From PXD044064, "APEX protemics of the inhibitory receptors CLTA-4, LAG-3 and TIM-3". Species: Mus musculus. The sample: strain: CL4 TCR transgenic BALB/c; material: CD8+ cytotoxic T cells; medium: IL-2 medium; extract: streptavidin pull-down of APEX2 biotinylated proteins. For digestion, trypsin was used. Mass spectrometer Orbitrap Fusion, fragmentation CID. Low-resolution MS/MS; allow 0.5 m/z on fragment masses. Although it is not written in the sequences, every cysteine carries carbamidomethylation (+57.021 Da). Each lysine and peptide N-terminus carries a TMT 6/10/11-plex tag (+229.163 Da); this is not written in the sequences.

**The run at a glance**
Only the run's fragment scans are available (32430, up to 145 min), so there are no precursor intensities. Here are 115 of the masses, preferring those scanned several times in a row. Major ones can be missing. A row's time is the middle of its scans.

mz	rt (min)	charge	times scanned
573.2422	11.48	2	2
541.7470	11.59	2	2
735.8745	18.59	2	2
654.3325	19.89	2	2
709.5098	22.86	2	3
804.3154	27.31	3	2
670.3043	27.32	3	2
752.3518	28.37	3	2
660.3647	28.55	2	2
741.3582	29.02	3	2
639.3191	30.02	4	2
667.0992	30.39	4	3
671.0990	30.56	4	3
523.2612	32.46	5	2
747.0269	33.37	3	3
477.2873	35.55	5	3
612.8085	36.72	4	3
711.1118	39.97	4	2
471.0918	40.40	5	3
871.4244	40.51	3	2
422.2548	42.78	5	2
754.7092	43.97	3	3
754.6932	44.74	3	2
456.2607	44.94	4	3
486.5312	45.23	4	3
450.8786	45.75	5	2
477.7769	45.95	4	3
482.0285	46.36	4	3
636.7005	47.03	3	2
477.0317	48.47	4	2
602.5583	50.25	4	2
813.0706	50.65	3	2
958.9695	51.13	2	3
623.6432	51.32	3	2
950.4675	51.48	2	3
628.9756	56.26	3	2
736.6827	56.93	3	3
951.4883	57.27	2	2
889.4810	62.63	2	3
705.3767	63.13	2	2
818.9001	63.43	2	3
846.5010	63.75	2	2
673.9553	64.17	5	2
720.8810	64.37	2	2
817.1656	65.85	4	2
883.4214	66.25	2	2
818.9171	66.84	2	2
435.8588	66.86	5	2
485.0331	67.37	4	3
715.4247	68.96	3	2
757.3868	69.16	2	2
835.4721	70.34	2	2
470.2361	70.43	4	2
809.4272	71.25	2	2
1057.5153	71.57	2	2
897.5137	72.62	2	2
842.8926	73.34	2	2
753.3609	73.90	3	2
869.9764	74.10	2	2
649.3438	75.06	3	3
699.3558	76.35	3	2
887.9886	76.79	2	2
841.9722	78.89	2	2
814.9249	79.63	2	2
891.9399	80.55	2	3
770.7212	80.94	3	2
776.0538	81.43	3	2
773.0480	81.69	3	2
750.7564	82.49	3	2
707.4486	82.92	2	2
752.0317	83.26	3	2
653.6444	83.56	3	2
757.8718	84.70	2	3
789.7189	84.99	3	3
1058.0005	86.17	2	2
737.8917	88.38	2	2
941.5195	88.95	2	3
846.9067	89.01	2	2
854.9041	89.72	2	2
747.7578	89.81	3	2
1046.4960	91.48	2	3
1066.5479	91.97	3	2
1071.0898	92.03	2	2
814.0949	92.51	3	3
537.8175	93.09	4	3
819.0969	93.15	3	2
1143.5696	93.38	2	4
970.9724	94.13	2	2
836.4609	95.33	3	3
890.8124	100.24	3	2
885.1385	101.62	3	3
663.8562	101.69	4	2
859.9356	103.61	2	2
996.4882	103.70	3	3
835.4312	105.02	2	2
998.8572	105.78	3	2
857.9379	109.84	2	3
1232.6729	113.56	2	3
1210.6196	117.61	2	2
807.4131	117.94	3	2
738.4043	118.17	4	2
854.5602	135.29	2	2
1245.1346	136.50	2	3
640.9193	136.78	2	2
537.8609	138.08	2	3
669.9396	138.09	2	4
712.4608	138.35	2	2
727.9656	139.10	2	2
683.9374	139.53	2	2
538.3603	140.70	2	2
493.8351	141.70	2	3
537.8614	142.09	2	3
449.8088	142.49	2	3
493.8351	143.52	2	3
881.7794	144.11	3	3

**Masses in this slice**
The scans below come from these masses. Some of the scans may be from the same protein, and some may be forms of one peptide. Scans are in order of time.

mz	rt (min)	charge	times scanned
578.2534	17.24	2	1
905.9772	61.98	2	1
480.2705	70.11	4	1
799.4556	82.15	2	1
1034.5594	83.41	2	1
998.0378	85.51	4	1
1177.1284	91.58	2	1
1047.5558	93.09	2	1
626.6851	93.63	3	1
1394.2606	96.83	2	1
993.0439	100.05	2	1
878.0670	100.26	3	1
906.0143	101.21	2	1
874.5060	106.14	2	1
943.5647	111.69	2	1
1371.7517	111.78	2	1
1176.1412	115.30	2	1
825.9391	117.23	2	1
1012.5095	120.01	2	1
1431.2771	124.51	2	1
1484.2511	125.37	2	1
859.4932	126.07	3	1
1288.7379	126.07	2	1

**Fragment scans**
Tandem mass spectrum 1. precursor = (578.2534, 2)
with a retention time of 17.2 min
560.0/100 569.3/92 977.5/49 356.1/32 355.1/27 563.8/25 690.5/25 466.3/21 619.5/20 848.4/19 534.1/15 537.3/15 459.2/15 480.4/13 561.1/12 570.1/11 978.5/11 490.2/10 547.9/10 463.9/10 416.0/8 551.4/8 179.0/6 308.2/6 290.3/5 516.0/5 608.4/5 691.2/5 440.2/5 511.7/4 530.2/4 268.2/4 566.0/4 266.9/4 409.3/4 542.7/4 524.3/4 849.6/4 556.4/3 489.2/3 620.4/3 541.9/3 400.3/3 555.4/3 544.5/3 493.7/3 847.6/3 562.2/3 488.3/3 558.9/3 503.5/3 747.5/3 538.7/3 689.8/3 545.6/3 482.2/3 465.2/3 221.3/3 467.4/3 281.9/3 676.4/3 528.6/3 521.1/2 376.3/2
Marked peaks: 179.0 y1, 308.2 y2, 409.3 y3, 466.3 y4, 537.3 y5, 608.4 y6, 619.5 b4, 690.5 b5, 747.5 b6, 848.4 b7, 977.5 b8, 290.3 y2-H2O, 459.2 b2-H2O, 530.2 b3-H2O, 569.3 precursor-H2O^2, 467.4 y4 iso1, 620.4 b4 iso1, 849.6 b7 iso1, 978.5 b8 iso1
Interpretation: SCAAAGTEC
Estimated probability: 0.99
Other possibilities: none in contention
Source protein: Trypsin (P00761, Sus scrofa), a common contaminant

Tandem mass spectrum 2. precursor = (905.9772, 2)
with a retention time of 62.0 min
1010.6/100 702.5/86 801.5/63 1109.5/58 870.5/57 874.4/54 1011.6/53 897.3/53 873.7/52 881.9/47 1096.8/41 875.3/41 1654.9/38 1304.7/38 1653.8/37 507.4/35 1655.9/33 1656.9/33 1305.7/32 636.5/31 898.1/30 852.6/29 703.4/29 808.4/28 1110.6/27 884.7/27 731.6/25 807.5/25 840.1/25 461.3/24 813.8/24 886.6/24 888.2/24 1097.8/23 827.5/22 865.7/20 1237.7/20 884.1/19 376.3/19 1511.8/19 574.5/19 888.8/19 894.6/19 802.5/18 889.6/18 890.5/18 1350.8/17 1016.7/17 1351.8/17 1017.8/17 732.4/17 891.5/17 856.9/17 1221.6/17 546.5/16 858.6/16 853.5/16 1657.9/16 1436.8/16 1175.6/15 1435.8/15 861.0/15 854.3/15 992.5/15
Marked peaks: 376.3 y1, 507.4 y2, 636.5 y3, 852.6 y5, 1010.6 y7, 1109.5 y8, 1237.7 y9, 1350.8 y10, 461.3 b2, 574.5 b3, 702.5 b4, 801.5 b5, 858.6 b6, 1175.6 b9, 1304.7 b10, 1435.8 b11, 546.5 a3, 897.3 precursor-H2O^2, 703.4 b4 iso1, 802.5 b5 iso1, 853.5 y5 iso1, 1011.6 y7 iso1, 1110.6 y8 iso1, 1305.7 b10 iso1, 1351.8 y10 iso1, 1436.8 b11 iso1
Interpretation: ACLQVGTSEEMK
Estimated probability: 0.99
Other possibilities: none in contention
Source protein: Nuclear pore complex protein Nup214 (Nup214, Q80U93)

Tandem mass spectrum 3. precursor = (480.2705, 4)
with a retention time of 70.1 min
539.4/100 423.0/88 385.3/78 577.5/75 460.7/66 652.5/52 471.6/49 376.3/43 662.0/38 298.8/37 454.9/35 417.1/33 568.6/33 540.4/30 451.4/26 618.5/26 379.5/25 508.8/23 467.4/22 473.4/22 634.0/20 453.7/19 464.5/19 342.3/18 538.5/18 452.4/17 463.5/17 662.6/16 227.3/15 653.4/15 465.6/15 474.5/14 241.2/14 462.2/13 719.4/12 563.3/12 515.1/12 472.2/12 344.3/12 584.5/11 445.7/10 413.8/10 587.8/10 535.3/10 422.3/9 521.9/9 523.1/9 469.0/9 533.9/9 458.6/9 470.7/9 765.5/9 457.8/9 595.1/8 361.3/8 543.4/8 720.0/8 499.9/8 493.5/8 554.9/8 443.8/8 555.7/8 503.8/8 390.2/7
Marked peaks: 376.3 y1, 539.4 y2, 652.5 y3, 765.5 y4, 618.5 y8^2, 662.0 y9^2, 719.4 y10^2, 344.3 b1, 298.8 b3^2, 342.3 b4^2, 577.5 b8^2, 385.3 b8^3, 634.0 b9^2, 423.0 b9^3, 460.7 b10^3, 508.8 b7^2 or y6^2, 540.4 y2 iso1, 653.4 y3 iso1
Interpretation: NHDSGYLHLLYK
Estimated probability: 0.99
Other possibilities: none in contention
Source protein: Nuclear pore complex protein Nup214 (Nup214, Q80U93)

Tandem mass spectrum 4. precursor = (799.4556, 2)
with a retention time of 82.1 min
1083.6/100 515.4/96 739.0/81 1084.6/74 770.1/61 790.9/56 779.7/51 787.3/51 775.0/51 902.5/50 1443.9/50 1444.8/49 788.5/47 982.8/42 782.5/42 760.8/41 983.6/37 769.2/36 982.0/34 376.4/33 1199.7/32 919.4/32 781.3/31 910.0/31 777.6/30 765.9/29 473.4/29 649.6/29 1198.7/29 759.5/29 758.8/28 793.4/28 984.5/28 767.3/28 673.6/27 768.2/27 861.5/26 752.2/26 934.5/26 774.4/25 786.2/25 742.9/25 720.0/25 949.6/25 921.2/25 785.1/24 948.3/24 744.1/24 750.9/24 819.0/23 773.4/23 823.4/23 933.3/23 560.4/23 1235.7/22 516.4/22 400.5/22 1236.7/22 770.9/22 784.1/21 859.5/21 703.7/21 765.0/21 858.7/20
Marked peaks: 376.4 y1, 982.8 y6, 1083.6 y7, 1198.7 y8, 400.5 b2, 515.4 b3, 673.6 b5, 949.6 b7, 649.6 y3 or y9^2, 790.9 precursor-H2O^2, 516.4 b3 iso1, 1084.6 y7 iso1
Interpretation: AVDTGLYLCK
Estimated probability: 0.99
Other possibilities: none in contention
Source protein: Cytotoxic T-lymphocyte protein 4 (Ctla4, P09793)

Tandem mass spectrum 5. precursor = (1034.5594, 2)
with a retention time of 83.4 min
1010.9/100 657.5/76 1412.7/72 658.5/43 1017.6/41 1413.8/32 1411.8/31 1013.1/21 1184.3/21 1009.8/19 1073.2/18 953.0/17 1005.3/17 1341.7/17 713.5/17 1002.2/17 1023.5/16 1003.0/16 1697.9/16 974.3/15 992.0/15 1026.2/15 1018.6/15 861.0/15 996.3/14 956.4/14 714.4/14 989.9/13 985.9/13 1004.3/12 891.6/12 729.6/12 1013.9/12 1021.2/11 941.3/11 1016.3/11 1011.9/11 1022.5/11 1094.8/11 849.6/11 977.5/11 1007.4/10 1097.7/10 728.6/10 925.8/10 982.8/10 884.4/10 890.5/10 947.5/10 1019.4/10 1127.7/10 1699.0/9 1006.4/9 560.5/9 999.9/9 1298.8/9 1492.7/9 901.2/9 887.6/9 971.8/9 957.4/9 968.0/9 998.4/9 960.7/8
Marked peaks: 560.5 y3, 657.5 y4, 1411.8 b13, 728.6 y5 or y12^2, 658.5 y4 iso1
Interpretation: AAPGSGTSTFSFAPPSK
Estimated probability: 0.50
Other possibilities: none in contention
Source protein: Nuclear pore complex protein Nup214 (Nup214, Q80U93), if the peptide is right

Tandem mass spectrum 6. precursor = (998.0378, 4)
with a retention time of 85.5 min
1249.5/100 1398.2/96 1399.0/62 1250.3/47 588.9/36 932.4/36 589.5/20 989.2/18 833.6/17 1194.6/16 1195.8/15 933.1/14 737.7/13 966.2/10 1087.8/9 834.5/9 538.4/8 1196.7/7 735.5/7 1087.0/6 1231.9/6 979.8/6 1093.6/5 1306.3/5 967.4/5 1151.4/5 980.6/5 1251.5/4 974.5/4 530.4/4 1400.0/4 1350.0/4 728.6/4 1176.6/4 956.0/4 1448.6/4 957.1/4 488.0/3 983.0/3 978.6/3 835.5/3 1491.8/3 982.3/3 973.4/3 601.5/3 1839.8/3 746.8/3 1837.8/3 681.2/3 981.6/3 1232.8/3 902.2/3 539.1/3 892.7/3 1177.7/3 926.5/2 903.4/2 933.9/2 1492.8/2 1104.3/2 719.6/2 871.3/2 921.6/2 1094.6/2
Marked peaks: 737.7 y9^2, 1087.8 y16^2, 833.6 y19^3, 1350.0 y21^2, 1398.2 y22^2, 735.5 b5, 921.6 b7, 1093.6 b9, 1194.6 b10, 1491.8 b13, 1176.6 b10-H2O, 1249.5 y19^2 or b23-H2O^2, 1094.6 b9 iso1, 1177.7 b10-H2O iso1, 1195.8 b10 iso1, 1492.8 b13 iso1
Interpretation: SDSSEVSATTPSLPVQPQ(deam)STQASLQTSDPVKK
Estimated probability: 0.35
Other possibilities: SDSSEVSATTPSLPVQ(deam)PQSTQASLQTSDPVKK (0.20); SDSSEVSATTPSLPVQPQSTQ(deam)ASLQTSDPVKK (0.15); SDSSEVSATTPSLPVQPQSTQASLQ(deam)TSDPVKK (0.15)
These differ only in where the modification sits.
Source protein: Nuclear pore complex protein Nup214 (Nup214, Q80U93), if the peptide is right

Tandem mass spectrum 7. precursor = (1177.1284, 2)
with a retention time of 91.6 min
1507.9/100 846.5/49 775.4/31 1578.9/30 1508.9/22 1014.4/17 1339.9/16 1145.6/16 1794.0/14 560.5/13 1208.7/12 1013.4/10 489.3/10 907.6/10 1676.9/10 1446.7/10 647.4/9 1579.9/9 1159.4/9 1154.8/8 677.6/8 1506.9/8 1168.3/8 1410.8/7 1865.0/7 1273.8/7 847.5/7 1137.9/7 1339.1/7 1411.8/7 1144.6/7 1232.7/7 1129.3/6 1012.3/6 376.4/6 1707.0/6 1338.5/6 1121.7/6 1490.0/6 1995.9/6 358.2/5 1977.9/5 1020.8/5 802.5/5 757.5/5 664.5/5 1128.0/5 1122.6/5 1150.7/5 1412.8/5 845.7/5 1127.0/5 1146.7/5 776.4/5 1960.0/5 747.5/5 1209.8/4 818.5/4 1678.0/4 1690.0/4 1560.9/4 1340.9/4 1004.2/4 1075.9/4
Marked peaks: 376.4 y1, 677.6 y4, 907.6 y6, 1020.8 y7, 1121.7 y8, 1208.7 y9, 1339.9 y10, 1410.8 y11, 1507.9 y12, 1578.9 y13, 1707.0 y14, 1794.0 y15, 560.5 b3, 647.4 b4, 775.4 b5, 846.5 b6, 1014.4 b8, 1145.6 b9, 1232.7 b10, 1446.7 b12, 1676.9 b14, 1490.0 y12-H2O, 1560.9 y13-H2O, 1690.0 y14-NH3, 757.5 b5-H2O, 1960.0 b17-H2O, 747.5 a5, 818.5 a6, 489.3 b2 or y2, 1168.3 precursor-H2O^2, 776.4 b5 iso1, 847.5 b6 iso1, 1122.6 y8 iso1, 1146.7 b9 iso1, 1209.8 y9 iso1, 1340.9 y10 iso1, 1411.8 y11 iso1, 1508.9 y12 iso1, 1579.9 y13 iso1, 1678.0 b14 iso1
Interpretation: QMASQAPAMSTLTESTLK
Estimated probability: 0.99
Other possibilities: none in contention
Source protein: Nuclear pore complex protein Nup214 (Nup214, Q80U93)

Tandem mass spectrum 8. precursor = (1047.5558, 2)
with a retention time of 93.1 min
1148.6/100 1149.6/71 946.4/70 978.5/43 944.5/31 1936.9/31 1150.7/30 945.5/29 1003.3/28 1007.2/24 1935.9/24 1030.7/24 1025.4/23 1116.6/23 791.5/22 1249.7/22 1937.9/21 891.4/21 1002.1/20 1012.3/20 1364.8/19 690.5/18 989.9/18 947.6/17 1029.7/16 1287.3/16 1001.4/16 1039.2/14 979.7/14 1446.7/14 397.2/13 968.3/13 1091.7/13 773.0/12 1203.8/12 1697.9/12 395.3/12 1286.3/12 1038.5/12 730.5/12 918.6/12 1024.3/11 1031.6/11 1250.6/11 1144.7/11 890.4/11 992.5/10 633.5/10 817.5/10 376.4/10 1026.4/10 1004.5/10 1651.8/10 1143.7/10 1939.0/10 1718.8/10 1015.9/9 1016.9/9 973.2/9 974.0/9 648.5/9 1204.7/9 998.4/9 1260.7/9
Marked peaks: 376.4 y1, 648.5 y4, 891.4 y6, 978.5 y7, 1091.7 y8, 1204.7 y9, 1364.8 y10, 1651.8 y13, 730.5 b6, 890.4 b7, 1116.6 b9, 1203.8 b10, 1260.7 b11, 1446.7 b12, 1718.8 b15, 817.5 y5-NH3 or y13-H2O^2, 1038.5 precursor-H2O^2, 979.7 y7 iso1
Interpretation: AAAGTECLISGWGNTK
Estimated probability: 0.99
Other possibilities: none in contention
Source protein: Trypsin (P00761, Sus scrofa), a common contaminant

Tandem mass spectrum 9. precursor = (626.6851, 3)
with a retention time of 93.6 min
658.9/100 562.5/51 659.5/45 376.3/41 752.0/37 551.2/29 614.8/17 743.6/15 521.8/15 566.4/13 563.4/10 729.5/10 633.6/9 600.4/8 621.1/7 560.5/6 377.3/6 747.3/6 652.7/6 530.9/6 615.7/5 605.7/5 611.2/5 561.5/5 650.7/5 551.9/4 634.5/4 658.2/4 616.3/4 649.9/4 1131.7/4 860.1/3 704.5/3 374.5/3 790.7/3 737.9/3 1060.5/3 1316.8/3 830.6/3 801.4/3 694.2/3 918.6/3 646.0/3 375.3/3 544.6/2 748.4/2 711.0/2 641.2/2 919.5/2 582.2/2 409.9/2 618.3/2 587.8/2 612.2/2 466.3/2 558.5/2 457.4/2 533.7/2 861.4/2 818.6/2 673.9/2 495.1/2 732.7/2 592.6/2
Marked peaks: 376.3 y1, 633.6 y4, 466.3 y7^2, 566.4 y9^2 or b8^2, 729.5 y5-H2O or b4-H2O
Interpretation: M(ox)EQLLSPSNVSAK
Estimated probability: 0.99
Other possibilities: none in contention
Source protein: Interferon induced protein with tetratricpeptide repeats 1B like 1 (Ifit1bl1, E9PXF7)

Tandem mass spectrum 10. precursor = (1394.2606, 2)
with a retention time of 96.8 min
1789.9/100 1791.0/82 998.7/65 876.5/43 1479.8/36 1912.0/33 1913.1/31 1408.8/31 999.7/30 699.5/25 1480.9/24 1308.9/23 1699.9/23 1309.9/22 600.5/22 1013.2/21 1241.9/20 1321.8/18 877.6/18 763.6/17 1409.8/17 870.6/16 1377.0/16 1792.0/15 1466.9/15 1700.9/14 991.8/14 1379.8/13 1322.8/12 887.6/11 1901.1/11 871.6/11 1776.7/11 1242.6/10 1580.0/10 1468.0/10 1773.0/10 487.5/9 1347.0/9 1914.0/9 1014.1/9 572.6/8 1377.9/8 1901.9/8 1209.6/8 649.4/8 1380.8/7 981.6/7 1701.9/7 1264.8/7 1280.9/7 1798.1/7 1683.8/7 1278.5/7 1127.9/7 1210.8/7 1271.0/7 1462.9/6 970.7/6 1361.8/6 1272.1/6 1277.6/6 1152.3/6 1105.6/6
Marked peaks: 649.4 y4, 763.6 y5, 876.5 y6, 991.8 y7, 1264.8 y9, 1321.8 y10, 1408.8 y11, 1479.8 y12, 1789.9 y15, 487.5 b3, 600.5 b4, 699.5 b5, 870.6 b7, 998.7 b8, 1209.6 b10, 1308.9 b11, 1379.8 b12, 1466.9 b13, 1683.8 b15, 1912.0 b17, 1462.9 y12-NH3, 1773.0 y15-NH3, 1901.1 y16-NH3, 981.6 b8-NH3, 1361.8 b12-H2O, 970.7 a8, 1280.9 a11, 871.6 b7 iso1, 877.6 y6 iso1, 999.7 b8 iso1, 1210.8 b10 iso1, 1309.9 b11 iso1, 1322.8 y10 iso1, 1380.8 b12 iso1, 1409.8 y11 iso1, 1468.0 b13 iso1, 1480.9 y12 iso1, 1791.0 y15 iso1, 1901.9 y16-NH3 iso1, 1913.1 b17 iso1
Interpretation: TVGIVGNQPNVASGCLDINSSVK
Estimated probability: 0.99
Other possibilities: none in contention
Source protein: Propionyl-CoA carboxylase beta chain, mitochondrial (Pccb, Q99MN9)

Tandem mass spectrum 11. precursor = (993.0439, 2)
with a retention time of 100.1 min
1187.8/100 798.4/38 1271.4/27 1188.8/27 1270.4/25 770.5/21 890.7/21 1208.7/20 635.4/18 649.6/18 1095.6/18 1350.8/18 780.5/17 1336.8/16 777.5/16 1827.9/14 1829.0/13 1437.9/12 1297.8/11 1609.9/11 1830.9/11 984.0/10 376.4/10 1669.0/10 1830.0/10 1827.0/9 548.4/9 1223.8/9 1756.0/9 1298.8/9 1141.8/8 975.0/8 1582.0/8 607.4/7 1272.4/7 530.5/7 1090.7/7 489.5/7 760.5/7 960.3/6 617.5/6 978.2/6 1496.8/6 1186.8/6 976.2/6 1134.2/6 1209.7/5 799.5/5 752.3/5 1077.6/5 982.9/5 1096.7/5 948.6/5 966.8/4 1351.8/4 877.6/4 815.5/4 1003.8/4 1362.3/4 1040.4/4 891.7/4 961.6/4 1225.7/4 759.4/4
Marked peaks: 376.4 y1, 489.5 y2, 649.6 y3, 777.5 y4, 890.7 y5, 1003.8 y6, 1090.7 y7, 1187.8 y8, 1350.8 y9, 1437.9 y10, 1582.0 y12, 1669.0 y13, 548.4 b4, 635.4 b5, 798.4 b6, 1095.6 b9, 1208.7 b10, 1336.8 b11, 1496.8 b12, 1609.9 b13, 759.4 y4-H2O, 760.5 y4-NH3, 530.5 b4-H2O, 617.5 b5-H2O, 780.5 b6-H2O, 877.6 b7-H2O, 1077.6 b9-H2O, 607.4 a5, 770.5 a6, 984.0 precursor-H2O^2, 799.5 b6 iso1, 891.7 y5 iso1, 1096.7 b9 iso1, 1188.8 y8 iso1, 1209.7 b10 iso1, 1351.8 y9 iso1
Interpretation: SSGSSYPSLLQCLK
Estimated probability: 0.99
Other possibilities: none in contention
Source protein: Trypsin (P00761, Sus scrofa), a common contaminant

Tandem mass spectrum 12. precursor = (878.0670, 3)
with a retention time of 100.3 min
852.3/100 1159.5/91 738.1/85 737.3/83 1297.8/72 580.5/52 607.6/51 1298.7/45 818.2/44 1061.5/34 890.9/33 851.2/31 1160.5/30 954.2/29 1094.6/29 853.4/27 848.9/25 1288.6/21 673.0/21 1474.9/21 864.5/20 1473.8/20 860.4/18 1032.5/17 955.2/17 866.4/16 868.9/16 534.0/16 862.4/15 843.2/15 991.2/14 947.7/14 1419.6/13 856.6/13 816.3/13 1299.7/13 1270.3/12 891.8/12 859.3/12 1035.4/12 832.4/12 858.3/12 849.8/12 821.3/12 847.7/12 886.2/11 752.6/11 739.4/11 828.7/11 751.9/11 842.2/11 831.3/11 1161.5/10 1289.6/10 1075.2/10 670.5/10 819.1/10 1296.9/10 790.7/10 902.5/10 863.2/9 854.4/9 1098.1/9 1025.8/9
Marked peaks: 739.4 y6, 902.5 y7, 1159.5 y9, 580.5 y9^2, 1288.6 y10, 1419.6 y11, 534.0 b7^2, 607.6 b8^2, 673.0 b9^2, 1473.8 b10, 737.3 b10^2, 866.4 b12^2, 947.7 b13^2, 991.2 b14^2, 1160.5 y9 iso1, 1289.6 y10 iso1, 1474.9 b10 iso1
Interpretation: HPEIFVNFMEPCYSSCTER
Estimated probability: 0.90
Other possibilities: none in contention
Source protein: Nuclear pore complex protein Nup214 (Nup214, Q80U93)

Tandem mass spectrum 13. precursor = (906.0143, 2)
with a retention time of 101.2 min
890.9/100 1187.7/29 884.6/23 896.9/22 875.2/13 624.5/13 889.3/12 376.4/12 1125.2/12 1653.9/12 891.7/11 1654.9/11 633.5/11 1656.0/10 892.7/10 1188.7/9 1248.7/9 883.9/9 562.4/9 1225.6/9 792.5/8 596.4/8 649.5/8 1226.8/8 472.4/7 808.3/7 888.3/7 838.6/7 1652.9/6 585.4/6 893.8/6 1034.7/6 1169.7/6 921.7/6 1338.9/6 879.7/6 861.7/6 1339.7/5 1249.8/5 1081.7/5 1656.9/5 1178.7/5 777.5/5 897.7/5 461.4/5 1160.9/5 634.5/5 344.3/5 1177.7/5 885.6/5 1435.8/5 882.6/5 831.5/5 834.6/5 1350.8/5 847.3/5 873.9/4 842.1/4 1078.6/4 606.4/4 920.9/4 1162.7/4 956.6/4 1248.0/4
Relative to scan 11, this peptide measures about 174.06 Da lighter. The peaks in common include that scan's y1, y3, y4, y5, y8 and y9. Shifted by that mass: that scan's b5 to 461.4 (b3 here), b6 to 624.5 (b4 here), b9 to 921.7 (b7 here), b10 to 1034.7 (b8 here), b11 to 1162.7 (b9 here).
Marked peaks: 376.4 y1, 649.5 y3, 777.5 y4, 890.9 y5, 1187.7 y8, 1350.8 y9, 461.4 b3, 624.5 b4, 921.7 b7, 1034.7 b8, 1162.7 b9, 1435.8 b11, 472.4 y2-NH3, 1169.7 y8-H2O, 606.4 b4-H2O, 596.4 a4, 896.9 precursor-H2O^2, 1188.7 y8 iso1
Interpretation: GSSYPSLLQCLK
Estimated probability: 0.99
Other possibilities: none in contention
Source protein: Trypsin (P00761, Sus scrofa), a common contaminant

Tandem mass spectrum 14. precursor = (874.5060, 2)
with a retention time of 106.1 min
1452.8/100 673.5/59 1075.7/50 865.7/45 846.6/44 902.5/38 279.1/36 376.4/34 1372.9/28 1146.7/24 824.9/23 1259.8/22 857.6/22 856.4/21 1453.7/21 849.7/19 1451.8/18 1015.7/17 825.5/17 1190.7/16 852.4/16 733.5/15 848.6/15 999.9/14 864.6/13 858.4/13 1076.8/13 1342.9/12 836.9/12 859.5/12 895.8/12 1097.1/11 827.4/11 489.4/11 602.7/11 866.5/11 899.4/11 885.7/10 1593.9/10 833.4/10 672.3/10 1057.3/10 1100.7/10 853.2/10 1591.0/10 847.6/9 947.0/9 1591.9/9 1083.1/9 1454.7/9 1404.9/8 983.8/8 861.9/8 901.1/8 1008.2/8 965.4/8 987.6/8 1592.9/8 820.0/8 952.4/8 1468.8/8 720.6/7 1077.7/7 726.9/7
Marked peaks: 376.4 y1, 489.4 y2, 602.7 y3, 733.5 y4, 846.6 y5, 1075.7 y7, 1190.7 y8, 1404.9 y10, 673.5 b4, 902.5 b6, 1015.7 b7, 1146.7 b8, 1259.8 b9, 1372.9 b10, 987.6 a7, 865.7 precursor-H2O^2, 847.6 y5 iso1, 1076.8 y7 iso1
Interpretation: NTLDNDIMLIK
Estimated probability: 0.99
Other possibilities: none in contention
Source protein: Trypsin (P00761, Sus scrofa), a common contaminant

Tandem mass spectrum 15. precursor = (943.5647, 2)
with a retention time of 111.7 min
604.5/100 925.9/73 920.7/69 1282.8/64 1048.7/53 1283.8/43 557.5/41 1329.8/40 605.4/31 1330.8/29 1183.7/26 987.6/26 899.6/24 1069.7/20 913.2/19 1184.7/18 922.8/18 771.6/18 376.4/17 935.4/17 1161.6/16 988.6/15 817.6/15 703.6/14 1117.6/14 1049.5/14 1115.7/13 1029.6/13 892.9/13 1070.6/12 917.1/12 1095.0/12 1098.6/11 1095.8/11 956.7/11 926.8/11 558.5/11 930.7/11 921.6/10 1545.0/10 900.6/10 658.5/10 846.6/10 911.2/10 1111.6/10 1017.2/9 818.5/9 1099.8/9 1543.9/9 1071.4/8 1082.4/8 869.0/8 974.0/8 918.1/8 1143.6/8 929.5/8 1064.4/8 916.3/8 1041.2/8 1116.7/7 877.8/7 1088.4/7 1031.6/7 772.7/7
Marked peaks: 376.4 y1, 604.5 y3, 703.6 y4, 817.6 y5, 930.7 y6, 987.6 y7, 1115.7 y8, 1329.8 y10, 1543.9 y12, 557.5 b3, 658.5 b4, 771.6 b5, 899.6 b6, 956.7 b7, 1069.7 b8, 1183.7 b9, 1282.8 b10, 558.5 b3 iso1, 605.4 y3 iso1, 818.5 y5 iso1, 900.6 b6 iso1, 988.6 y7 iso1, 1070.6 b8 iso1, 1116.7 y8 iso1, 1184.7 b9 iso1, 1283.8 b10 iso1, 1330.8 y10 iso1, 1545.0 y12 iso1
Interpretation: IVDTIQGLNVPMK
Estimated probability: 0.99
Other possibilities: none in contention
Source protein: Nuclear pore complex protein Nup214 (Nup214, Q80U93)

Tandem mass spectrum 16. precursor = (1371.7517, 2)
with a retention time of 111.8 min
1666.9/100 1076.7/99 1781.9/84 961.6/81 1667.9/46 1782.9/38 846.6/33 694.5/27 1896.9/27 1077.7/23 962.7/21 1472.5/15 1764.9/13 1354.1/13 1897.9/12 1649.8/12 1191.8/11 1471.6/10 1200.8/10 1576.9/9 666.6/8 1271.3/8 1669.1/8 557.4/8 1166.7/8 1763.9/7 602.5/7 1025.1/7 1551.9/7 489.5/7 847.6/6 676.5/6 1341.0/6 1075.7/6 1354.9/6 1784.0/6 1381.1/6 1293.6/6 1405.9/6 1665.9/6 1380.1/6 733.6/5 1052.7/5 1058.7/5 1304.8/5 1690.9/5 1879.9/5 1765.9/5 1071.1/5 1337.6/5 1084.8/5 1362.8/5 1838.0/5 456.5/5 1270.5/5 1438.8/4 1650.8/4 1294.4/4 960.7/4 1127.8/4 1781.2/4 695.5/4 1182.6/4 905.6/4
Compared with scan 14, the neutral mass is about 994.49 Da heavier. Shared peaks include scan 14's y2, y3, y4 and y5. Moved by the same mass: scan 14's b6 to 1896.9 (b15 here).
Marked peaks: 489.5 y2, 602.5 y3, 733.6 y4, 846.6 y5, 961.6 y6, 1076.7 y7, 1304.8 y9, 1405.9 y10, 1576.9 y12, 1690.9 y13, 1838.0 y14, 1025.1 y16^2, 1200.8 y19^2, 456.5 b2, 557.4 b3, 694.5 b4, 905.6 b6, 1052.7 b7, 1166.7 b8, 1337.6 b10, 1438.8 b11, 1551.9 b12, 1666.9 b13, 1781.9 b14, 1896.9 b15, 1058.7 y7-H2O, 676.5 b4-H2O, 1649.8 b13-NH3, 1763.9 b14-H2O, 1764.9 b14-NH3, 1879.9 b15-NH3, 666.6 a4, 1191.8 y19-H2O^2 or y8, 1362.8 precursor-H2O^2, 695.5 b4 iso1, 847.6 y5 iso1, 962.7 y6 iso1, 1077.7 y7 iso1, 1650.8 b13-NH3 iso1, 1667.9 b13 iso1, 1765.9 b14-NH3 iso1, 1782.9 b14 iso1, 1897.9 b15 iso1
Interpretation: IITHPNFNGNTLDN(deam)DIMLIK
Estimated probability: 0.98
Other possibilities: none in contention
Source protein: Trypsin (P00761, Sus scrofa), a common contaminant

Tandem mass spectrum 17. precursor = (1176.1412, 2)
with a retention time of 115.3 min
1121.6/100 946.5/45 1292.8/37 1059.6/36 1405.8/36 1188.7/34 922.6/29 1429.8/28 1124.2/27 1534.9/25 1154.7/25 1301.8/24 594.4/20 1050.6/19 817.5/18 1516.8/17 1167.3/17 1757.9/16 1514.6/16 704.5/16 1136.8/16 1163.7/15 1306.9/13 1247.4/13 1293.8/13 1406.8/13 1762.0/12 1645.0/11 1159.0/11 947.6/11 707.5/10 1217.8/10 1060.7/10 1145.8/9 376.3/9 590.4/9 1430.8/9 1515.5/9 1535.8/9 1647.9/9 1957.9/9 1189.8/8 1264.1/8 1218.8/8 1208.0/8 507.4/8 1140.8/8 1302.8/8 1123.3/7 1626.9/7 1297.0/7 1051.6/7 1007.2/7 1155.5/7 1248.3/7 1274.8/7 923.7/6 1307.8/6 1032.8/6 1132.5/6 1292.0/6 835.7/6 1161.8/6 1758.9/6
Marked peaks: 376.3 y1, 507.4 y2, 594.4 y3, 707.5 y4, 835.7 y5, 922.6 y6, 1050.6 y7, 1163.7 y8, 1292.8 y9, 1405.8 y10, 1534.9 y11, 1647.9 y12, 1762.0 y13, 590.4 b3, 704.5 b4, 817.5 b5, 946.5 b6, 1059.6 b7, 1188.7 b8, 1301.8 b9, 1429.8 b10, 1516.8 b11, 1645.0 b12, 1757.9 b13, 1145.8 y8-H2O, 1274.8 y9-H2O, 1626.9 b12-H2O, 1167.3 precursor-H2O^2, 923.7 y6 iso1, 947.6 b6 iso1, 1051.6 y7 iso1, 1060.7 b7 iso1, 1189.8 b8 iso1, 1293.8 y9 iso1, 1302.8 b9 iso1, 1406.8 y10 iso1, 1430.8 b10 iso1, 1535.8 y11 iso1, 1758.9 b13 iso1
Interpretation: TMQNLEIELQSQLSMK
Estimated probability: 0.99
Other possibilities: none in contention
Source protein: Keratin, type I cytoskeletal 14 (KRT14, P02533, Homo sapiens) (or a close relative), a common contaminant

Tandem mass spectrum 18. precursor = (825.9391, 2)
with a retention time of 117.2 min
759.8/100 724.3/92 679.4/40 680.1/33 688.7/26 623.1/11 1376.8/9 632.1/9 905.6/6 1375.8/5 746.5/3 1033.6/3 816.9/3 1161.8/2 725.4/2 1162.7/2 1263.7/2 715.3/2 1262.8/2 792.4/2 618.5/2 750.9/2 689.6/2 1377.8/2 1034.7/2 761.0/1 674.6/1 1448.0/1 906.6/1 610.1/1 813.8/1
Marked peaks: 746.5 y7, 905.6 b5, 1033.6 b6, 1263.7 b8, 1376.8 b9, 816.9 precursor-H2O^2, 906.6 b5 iso1, 1034.7 b6 iso1, 1377.8 b9 iso1
Interpretation: YVNWIQQ(deam)TIAAN
Estimated probability: 0.70
Other possibilities: YVNWIQ(deam)QTIAAN (0.10); YVNWIQQTIAAN(deam) (0.10)
These differ only in where the modification sits.
Source protein: Trypsin (P00761, Sus scrofa), a common contaminant

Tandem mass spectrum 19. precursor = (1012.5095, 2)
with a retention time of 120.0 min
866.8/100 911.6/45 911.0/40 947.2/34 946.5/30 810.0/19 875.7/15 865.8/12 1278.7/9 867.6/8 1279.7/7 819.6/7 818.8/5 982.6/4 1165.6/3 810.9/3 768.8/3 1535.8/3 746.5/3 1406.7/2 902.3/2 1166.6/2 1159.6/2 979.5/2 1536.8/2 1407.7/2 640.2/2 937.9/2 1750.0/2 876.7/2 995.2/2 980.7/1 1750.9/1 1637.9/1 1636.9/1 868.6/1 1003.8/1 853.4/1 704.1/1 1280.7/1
Marked peaks: 746.5 y7, 1159.6 y10, 979.5 b6, 1165.6 b7, 1278.7 b8, 1636.9 b11, 1750.0 b12, 980.7 b6 iso1, 1166.6 b7 iso1, 1279.7 b8 iso1, 1637.9 b11 iso1, 1750.9 b12 iso1
Interpretation: VCNYVNWIQ(deam)QTIAAN
Estimated probability: 0.40
Other possibilities: VCNYVNWIQQ(deam)TIAAN (0.35); VCNYVN(deam)WIQQTIAAN (0.10)
These differ only in where the modification sits.
Source protein: Trypsin (P00761, Sus scrofa), a common contaminant

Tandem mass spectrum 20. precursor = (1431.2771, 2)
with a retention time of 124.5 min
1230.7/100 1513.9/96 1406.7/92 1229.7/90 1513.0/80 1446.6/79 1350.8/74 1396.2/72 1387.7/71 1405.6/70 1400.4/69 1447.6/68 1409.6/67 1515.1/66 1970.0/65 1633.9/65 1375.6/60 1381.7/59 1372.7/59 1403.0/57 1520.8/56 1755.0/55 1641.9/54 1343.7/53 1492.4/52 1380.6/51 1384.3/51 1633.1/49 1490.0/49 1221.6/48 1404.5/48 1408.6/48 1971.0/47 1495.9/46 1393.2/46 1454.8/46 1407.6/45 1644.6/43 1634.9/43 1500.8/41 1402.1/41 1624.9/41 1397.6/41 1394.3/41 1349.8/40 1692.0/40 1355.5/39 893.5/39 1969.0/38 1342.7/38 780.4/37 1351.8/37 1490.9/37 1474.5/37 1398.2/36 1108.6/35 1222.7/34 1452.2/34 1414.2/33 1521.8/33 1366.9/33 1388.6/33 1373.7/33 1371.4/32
Marked peaks: 1229.7 y11, 1342.7 y12, 1513.0 y14, 1969.0 y18, 780.4 b4, 893.5 b5, 1108.6 b7, 1221.6 b8, 1349.8 b9, 1406.7 b10, 1633.1 b12, 1222.7 b8 iso1, 1407.6 b10 iso1
Interpretation: YCVQLSQIQGLIGSVEEQLAQLR
Estimated probability: 0.90
Other possibilities: none in contention
Source protein: Keratin, type I cytoskeletal 17 (Krt17, Q9QWL7) (or a close relative), a common contaminant

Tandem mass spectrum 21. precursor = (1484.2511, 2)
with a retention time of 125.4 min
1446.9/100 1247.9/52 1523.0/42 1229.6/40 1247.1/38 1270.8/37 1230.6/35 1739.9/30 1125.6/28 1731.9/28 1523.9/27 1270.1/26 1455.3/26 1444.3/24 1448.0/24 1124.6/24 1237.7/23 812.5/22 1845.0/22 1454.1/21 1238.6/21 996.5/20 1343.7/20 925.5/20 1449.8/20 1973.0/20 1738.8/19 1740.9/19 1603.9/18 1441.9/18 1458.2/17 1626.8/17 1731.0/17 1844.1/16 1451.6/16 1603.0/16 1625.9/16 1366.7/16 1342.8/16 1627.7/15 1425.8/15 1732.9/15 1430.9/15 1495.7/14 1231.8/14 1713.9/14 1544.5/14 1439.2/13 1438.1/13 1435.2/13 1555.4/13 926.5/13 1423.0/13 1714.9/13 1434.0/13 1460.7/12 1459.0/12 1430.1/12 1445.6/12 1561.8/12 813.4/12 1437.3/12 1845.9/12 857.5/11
Marked peaks: 857.5 y7, 1229.6 y11, 1342.8 y12, 1731.0 y15, 1844.1 y16, 812.5 b4, 925.5 b5, 996.5 b6, 1124.6 b7, 1237.7 b8, 1625.9 b11, 1738.8 b12, 1713.9 y15-NH3, 813.4 b4 iso1, 926.5 b5 iso1, 1230.6 y11 iso1, 1238.6 b8 iso1, 1626.8 b11 iso1, 1714.9 y15-NH3 iso1, 1845.0 y16 iso1
Interpretation: YCMQLAQIQEMIGSVEEQLAQLR
Estimated probability: 0.90
Other possibilities: none in contention
Source protein: Keratin, type I cytoskeletal 14 (KRT14, P02533, Homo sapiens) (or a close relative), a common contaminant

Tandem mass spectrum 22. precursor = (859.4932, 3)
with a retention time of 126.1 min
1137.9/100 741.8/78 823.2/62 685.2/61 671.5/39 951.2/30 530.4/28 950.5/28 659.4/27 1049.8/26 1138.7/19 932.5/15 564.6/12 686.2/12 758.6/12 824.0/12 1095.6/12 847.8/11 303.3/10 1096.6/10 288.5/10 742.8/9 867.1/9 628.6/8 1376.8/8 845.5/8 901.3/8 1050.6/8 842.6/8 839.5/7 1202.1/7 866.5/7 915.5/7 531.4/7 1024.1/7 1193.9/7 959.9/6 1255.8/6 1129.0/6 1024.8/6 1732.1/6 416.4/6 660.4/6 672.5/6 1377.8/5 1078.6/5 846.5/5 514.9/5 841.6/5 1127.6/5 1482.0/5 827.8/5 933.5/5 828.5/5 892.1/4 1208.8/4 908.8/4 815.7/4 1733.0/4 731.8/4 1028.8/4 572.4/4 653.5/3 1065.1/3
Marked peaks: 303.3 y2, 416.4 y3, 530.4 y4, 659.4 y5, 758.6 y6, 845.5 y7, 932.5 y8, 1095.6 y9, 1208.8 y10, 671.5 b4, 1127.6 b8, 564.6 b8^2, 1255.8 b9, 628.6 b9^2, 685.2 b10^2, 1482.0 b11, 741.8 b11^2, 823.2 b12^2, 1732.1 b13, 866.5 b13^2, 959.9 b15^2, 1024.1 b16^2, 1137.9 b18^2, 828.5 y7-NH3, 915.5 y8-NH3, 1078.6 y9-NH3, 839.5 y14-H2O^2, 653.5 b4-H2O, 901.3 b14-H2O^2, 950.5 b15-H2O^2, 1129.0 b18-H2O^2, 531.4 y4 iso1, 660.4 y5 iso1, 672.5 b4 iso1, 846.5 y7 iso1, 933.5 y8 iso1, 1096.6 y9 iso1, 1733.0 b13 iso1
Interpretation: LNTIPLFVQLLYSSVENIQR
Estimated probability: 0.99
Other possibilities: none in contention
Source protein: Junction plakoglobin (Jup, Q02257)

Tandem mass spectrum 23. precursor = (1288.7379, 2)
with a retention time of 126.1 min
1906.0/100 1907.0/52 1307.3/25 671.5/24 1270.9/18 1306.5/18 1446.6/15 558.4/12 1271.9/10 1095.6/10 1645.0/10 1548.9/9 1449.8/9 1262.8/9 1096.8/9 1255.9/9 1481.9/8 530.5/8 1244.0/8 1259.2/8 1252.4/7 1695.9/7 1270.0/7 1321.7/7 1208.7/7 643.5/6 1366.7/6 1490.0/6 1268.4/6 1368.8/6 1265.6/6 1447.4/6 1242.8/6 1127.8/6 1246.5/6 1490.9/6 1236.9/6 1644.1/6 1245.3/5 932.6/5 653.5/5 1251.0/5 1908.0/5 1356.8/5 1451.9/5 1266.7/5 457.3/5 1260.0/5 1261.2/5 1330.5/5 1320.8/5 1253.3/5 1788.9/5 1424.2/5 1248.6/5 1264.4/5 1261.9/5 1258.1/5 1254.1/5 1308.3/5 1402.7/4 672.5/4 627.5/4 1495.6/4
Same neutral mass as scan 22, in a different charge state and at about the same time. The peaks in common include scan 22's b4, b8, b9, b11, y8, y9 and y10.
Marked peaks: 932.6 y8, 1095.6 y9, 1208.7 y10, 1321.7 y11, 1449.8 y12, 1548.9 y13, 1695.9 y14, 1906.0 y16, 457.3 b2, 558.4 b3, 671.5 b4, 1127.8 b8, 1255.9 b9, 1368.8 b10, 1481.9 b11, 1645.0 b12, 653.5 b4-H2O, 643.5 a4, 530.5 a3 or y4, 672.5 b4 iso1, 1907.0 y16 iso1
Interpretation: LNTIPLFVQLLYSSVENIQR
Estimated probability: 0.99
Other possibilities: none in contention
Source protein: Junction plakoglobin (Jup, Q02257)

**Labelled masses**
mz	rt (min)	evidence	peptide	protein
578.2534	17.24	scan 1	SCAAAGTEC	Trypsin (P00761) of Sus scrofa, a contaminant
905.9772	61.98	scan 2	ACLQVGTSEEMK	Nup214
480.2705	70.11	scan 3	NHDSGYLHLLYK	Nup214
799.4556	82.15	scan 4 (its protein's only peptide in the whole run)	AVDTGLYLCK	Ctla4 (rests on one peptide)
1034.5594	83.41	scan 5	AAPGSGTSTFSFAPPSK (only a guess)	Nup214, if the peptide is right
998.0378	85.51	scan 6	SDSSEVSATTPSLPVQPQ(deam)STQASLQTSDPVKK (only a guess)	Nup214, if the peptide is right
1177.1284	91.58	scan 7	QMASQAPAMSTLTESTLK	Nup214
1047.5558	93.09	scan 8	AAAGTECLISGWGNTK	Trypsin (P00761) of Sus scrofa, a contaminant
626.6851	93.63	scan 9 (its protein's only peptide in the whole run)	M(ox)EQLLSPSNVSAK	Ifit1bl1 (rests on one peptide)
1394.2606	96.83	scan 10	TVGIVGNQPNVASGCLDINSSVK	Pccb
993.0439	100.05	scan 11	SSGSSYPSLLQCLK	Trypsin (P00761) of Sus scrofa, a contaminant
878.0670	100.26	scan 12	HPEIFVNFMEPCYSSCTER	Nup214
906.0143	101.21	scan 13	GSSYPSLLQCLK	Trypsin (P00761) of Sus scrofa, a contaminant
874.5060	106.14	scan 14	NTLDNDIMLIK	Trypsin (P00761) of Sus scrofa, a contaminant
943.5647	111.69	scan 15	IVDTIQGLNVPMK	Nup214
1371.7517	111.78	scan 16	IITHPNFNGNTLDN(deam)DIMLIK	Trypsin (P00761) of Sus scrofa, a contaminant
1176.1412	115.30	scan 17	TMQNLEIELQSQLSMK	KRT14 of Homo sapiens (or a close relative), a contaminant
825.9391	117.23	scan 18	YVNWIQQ(deam)TIAAN (site uncertain)	Trypsin (P00761) of Sus scrofa, a contaminant
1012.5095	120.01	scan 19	VCNYVNWIQ(deam)QTIAAN (site uncertain)	Trypsin (P00761) of Sus scrofa, a contaminant
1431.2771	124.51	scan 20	YCVQLSQIQGLIGSVEEQLAQLR	Krt17 (or a close relative), a contaminant
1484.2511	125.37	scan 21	YCMQLAQIQEMIGSVEEQLAQLR	KRT14 of Homo sapiens (or a close relative), a contaminant
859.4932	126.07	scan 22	LNTIPLFVQLLYSSVENIQR	Jup
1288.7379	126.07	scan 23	LNTIPLFVQLLYSSVENIQR	Jup

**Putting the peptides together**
- Scans 1, 8, 11, 13, 14, 16, 18 and 19: 8 peptides of Trypsin (P00761, Sus scrofa), a common contaminant. These scans cover residues 78-97, 116-147 and 217-231 of its 231 residues.
- Scans 2, 3, 7, 12 and 15: 5 peptides of Nuclear pore complex protein Nup214 (Nup214, Q80U93). These scans cover residues 80-92, 283-301, 721-732, 783-794 and 1106-1123 of its 2085 residues. Scans 5 and 6 may belong here too.
- Scans 17 and 21: 2 peptides of Keratin, type I cytoskeletal 14 (KRT14, P02533, Homo sapiens), a common contaminant. These scans cover residues 337-352 and 366-388 of its 472 residues.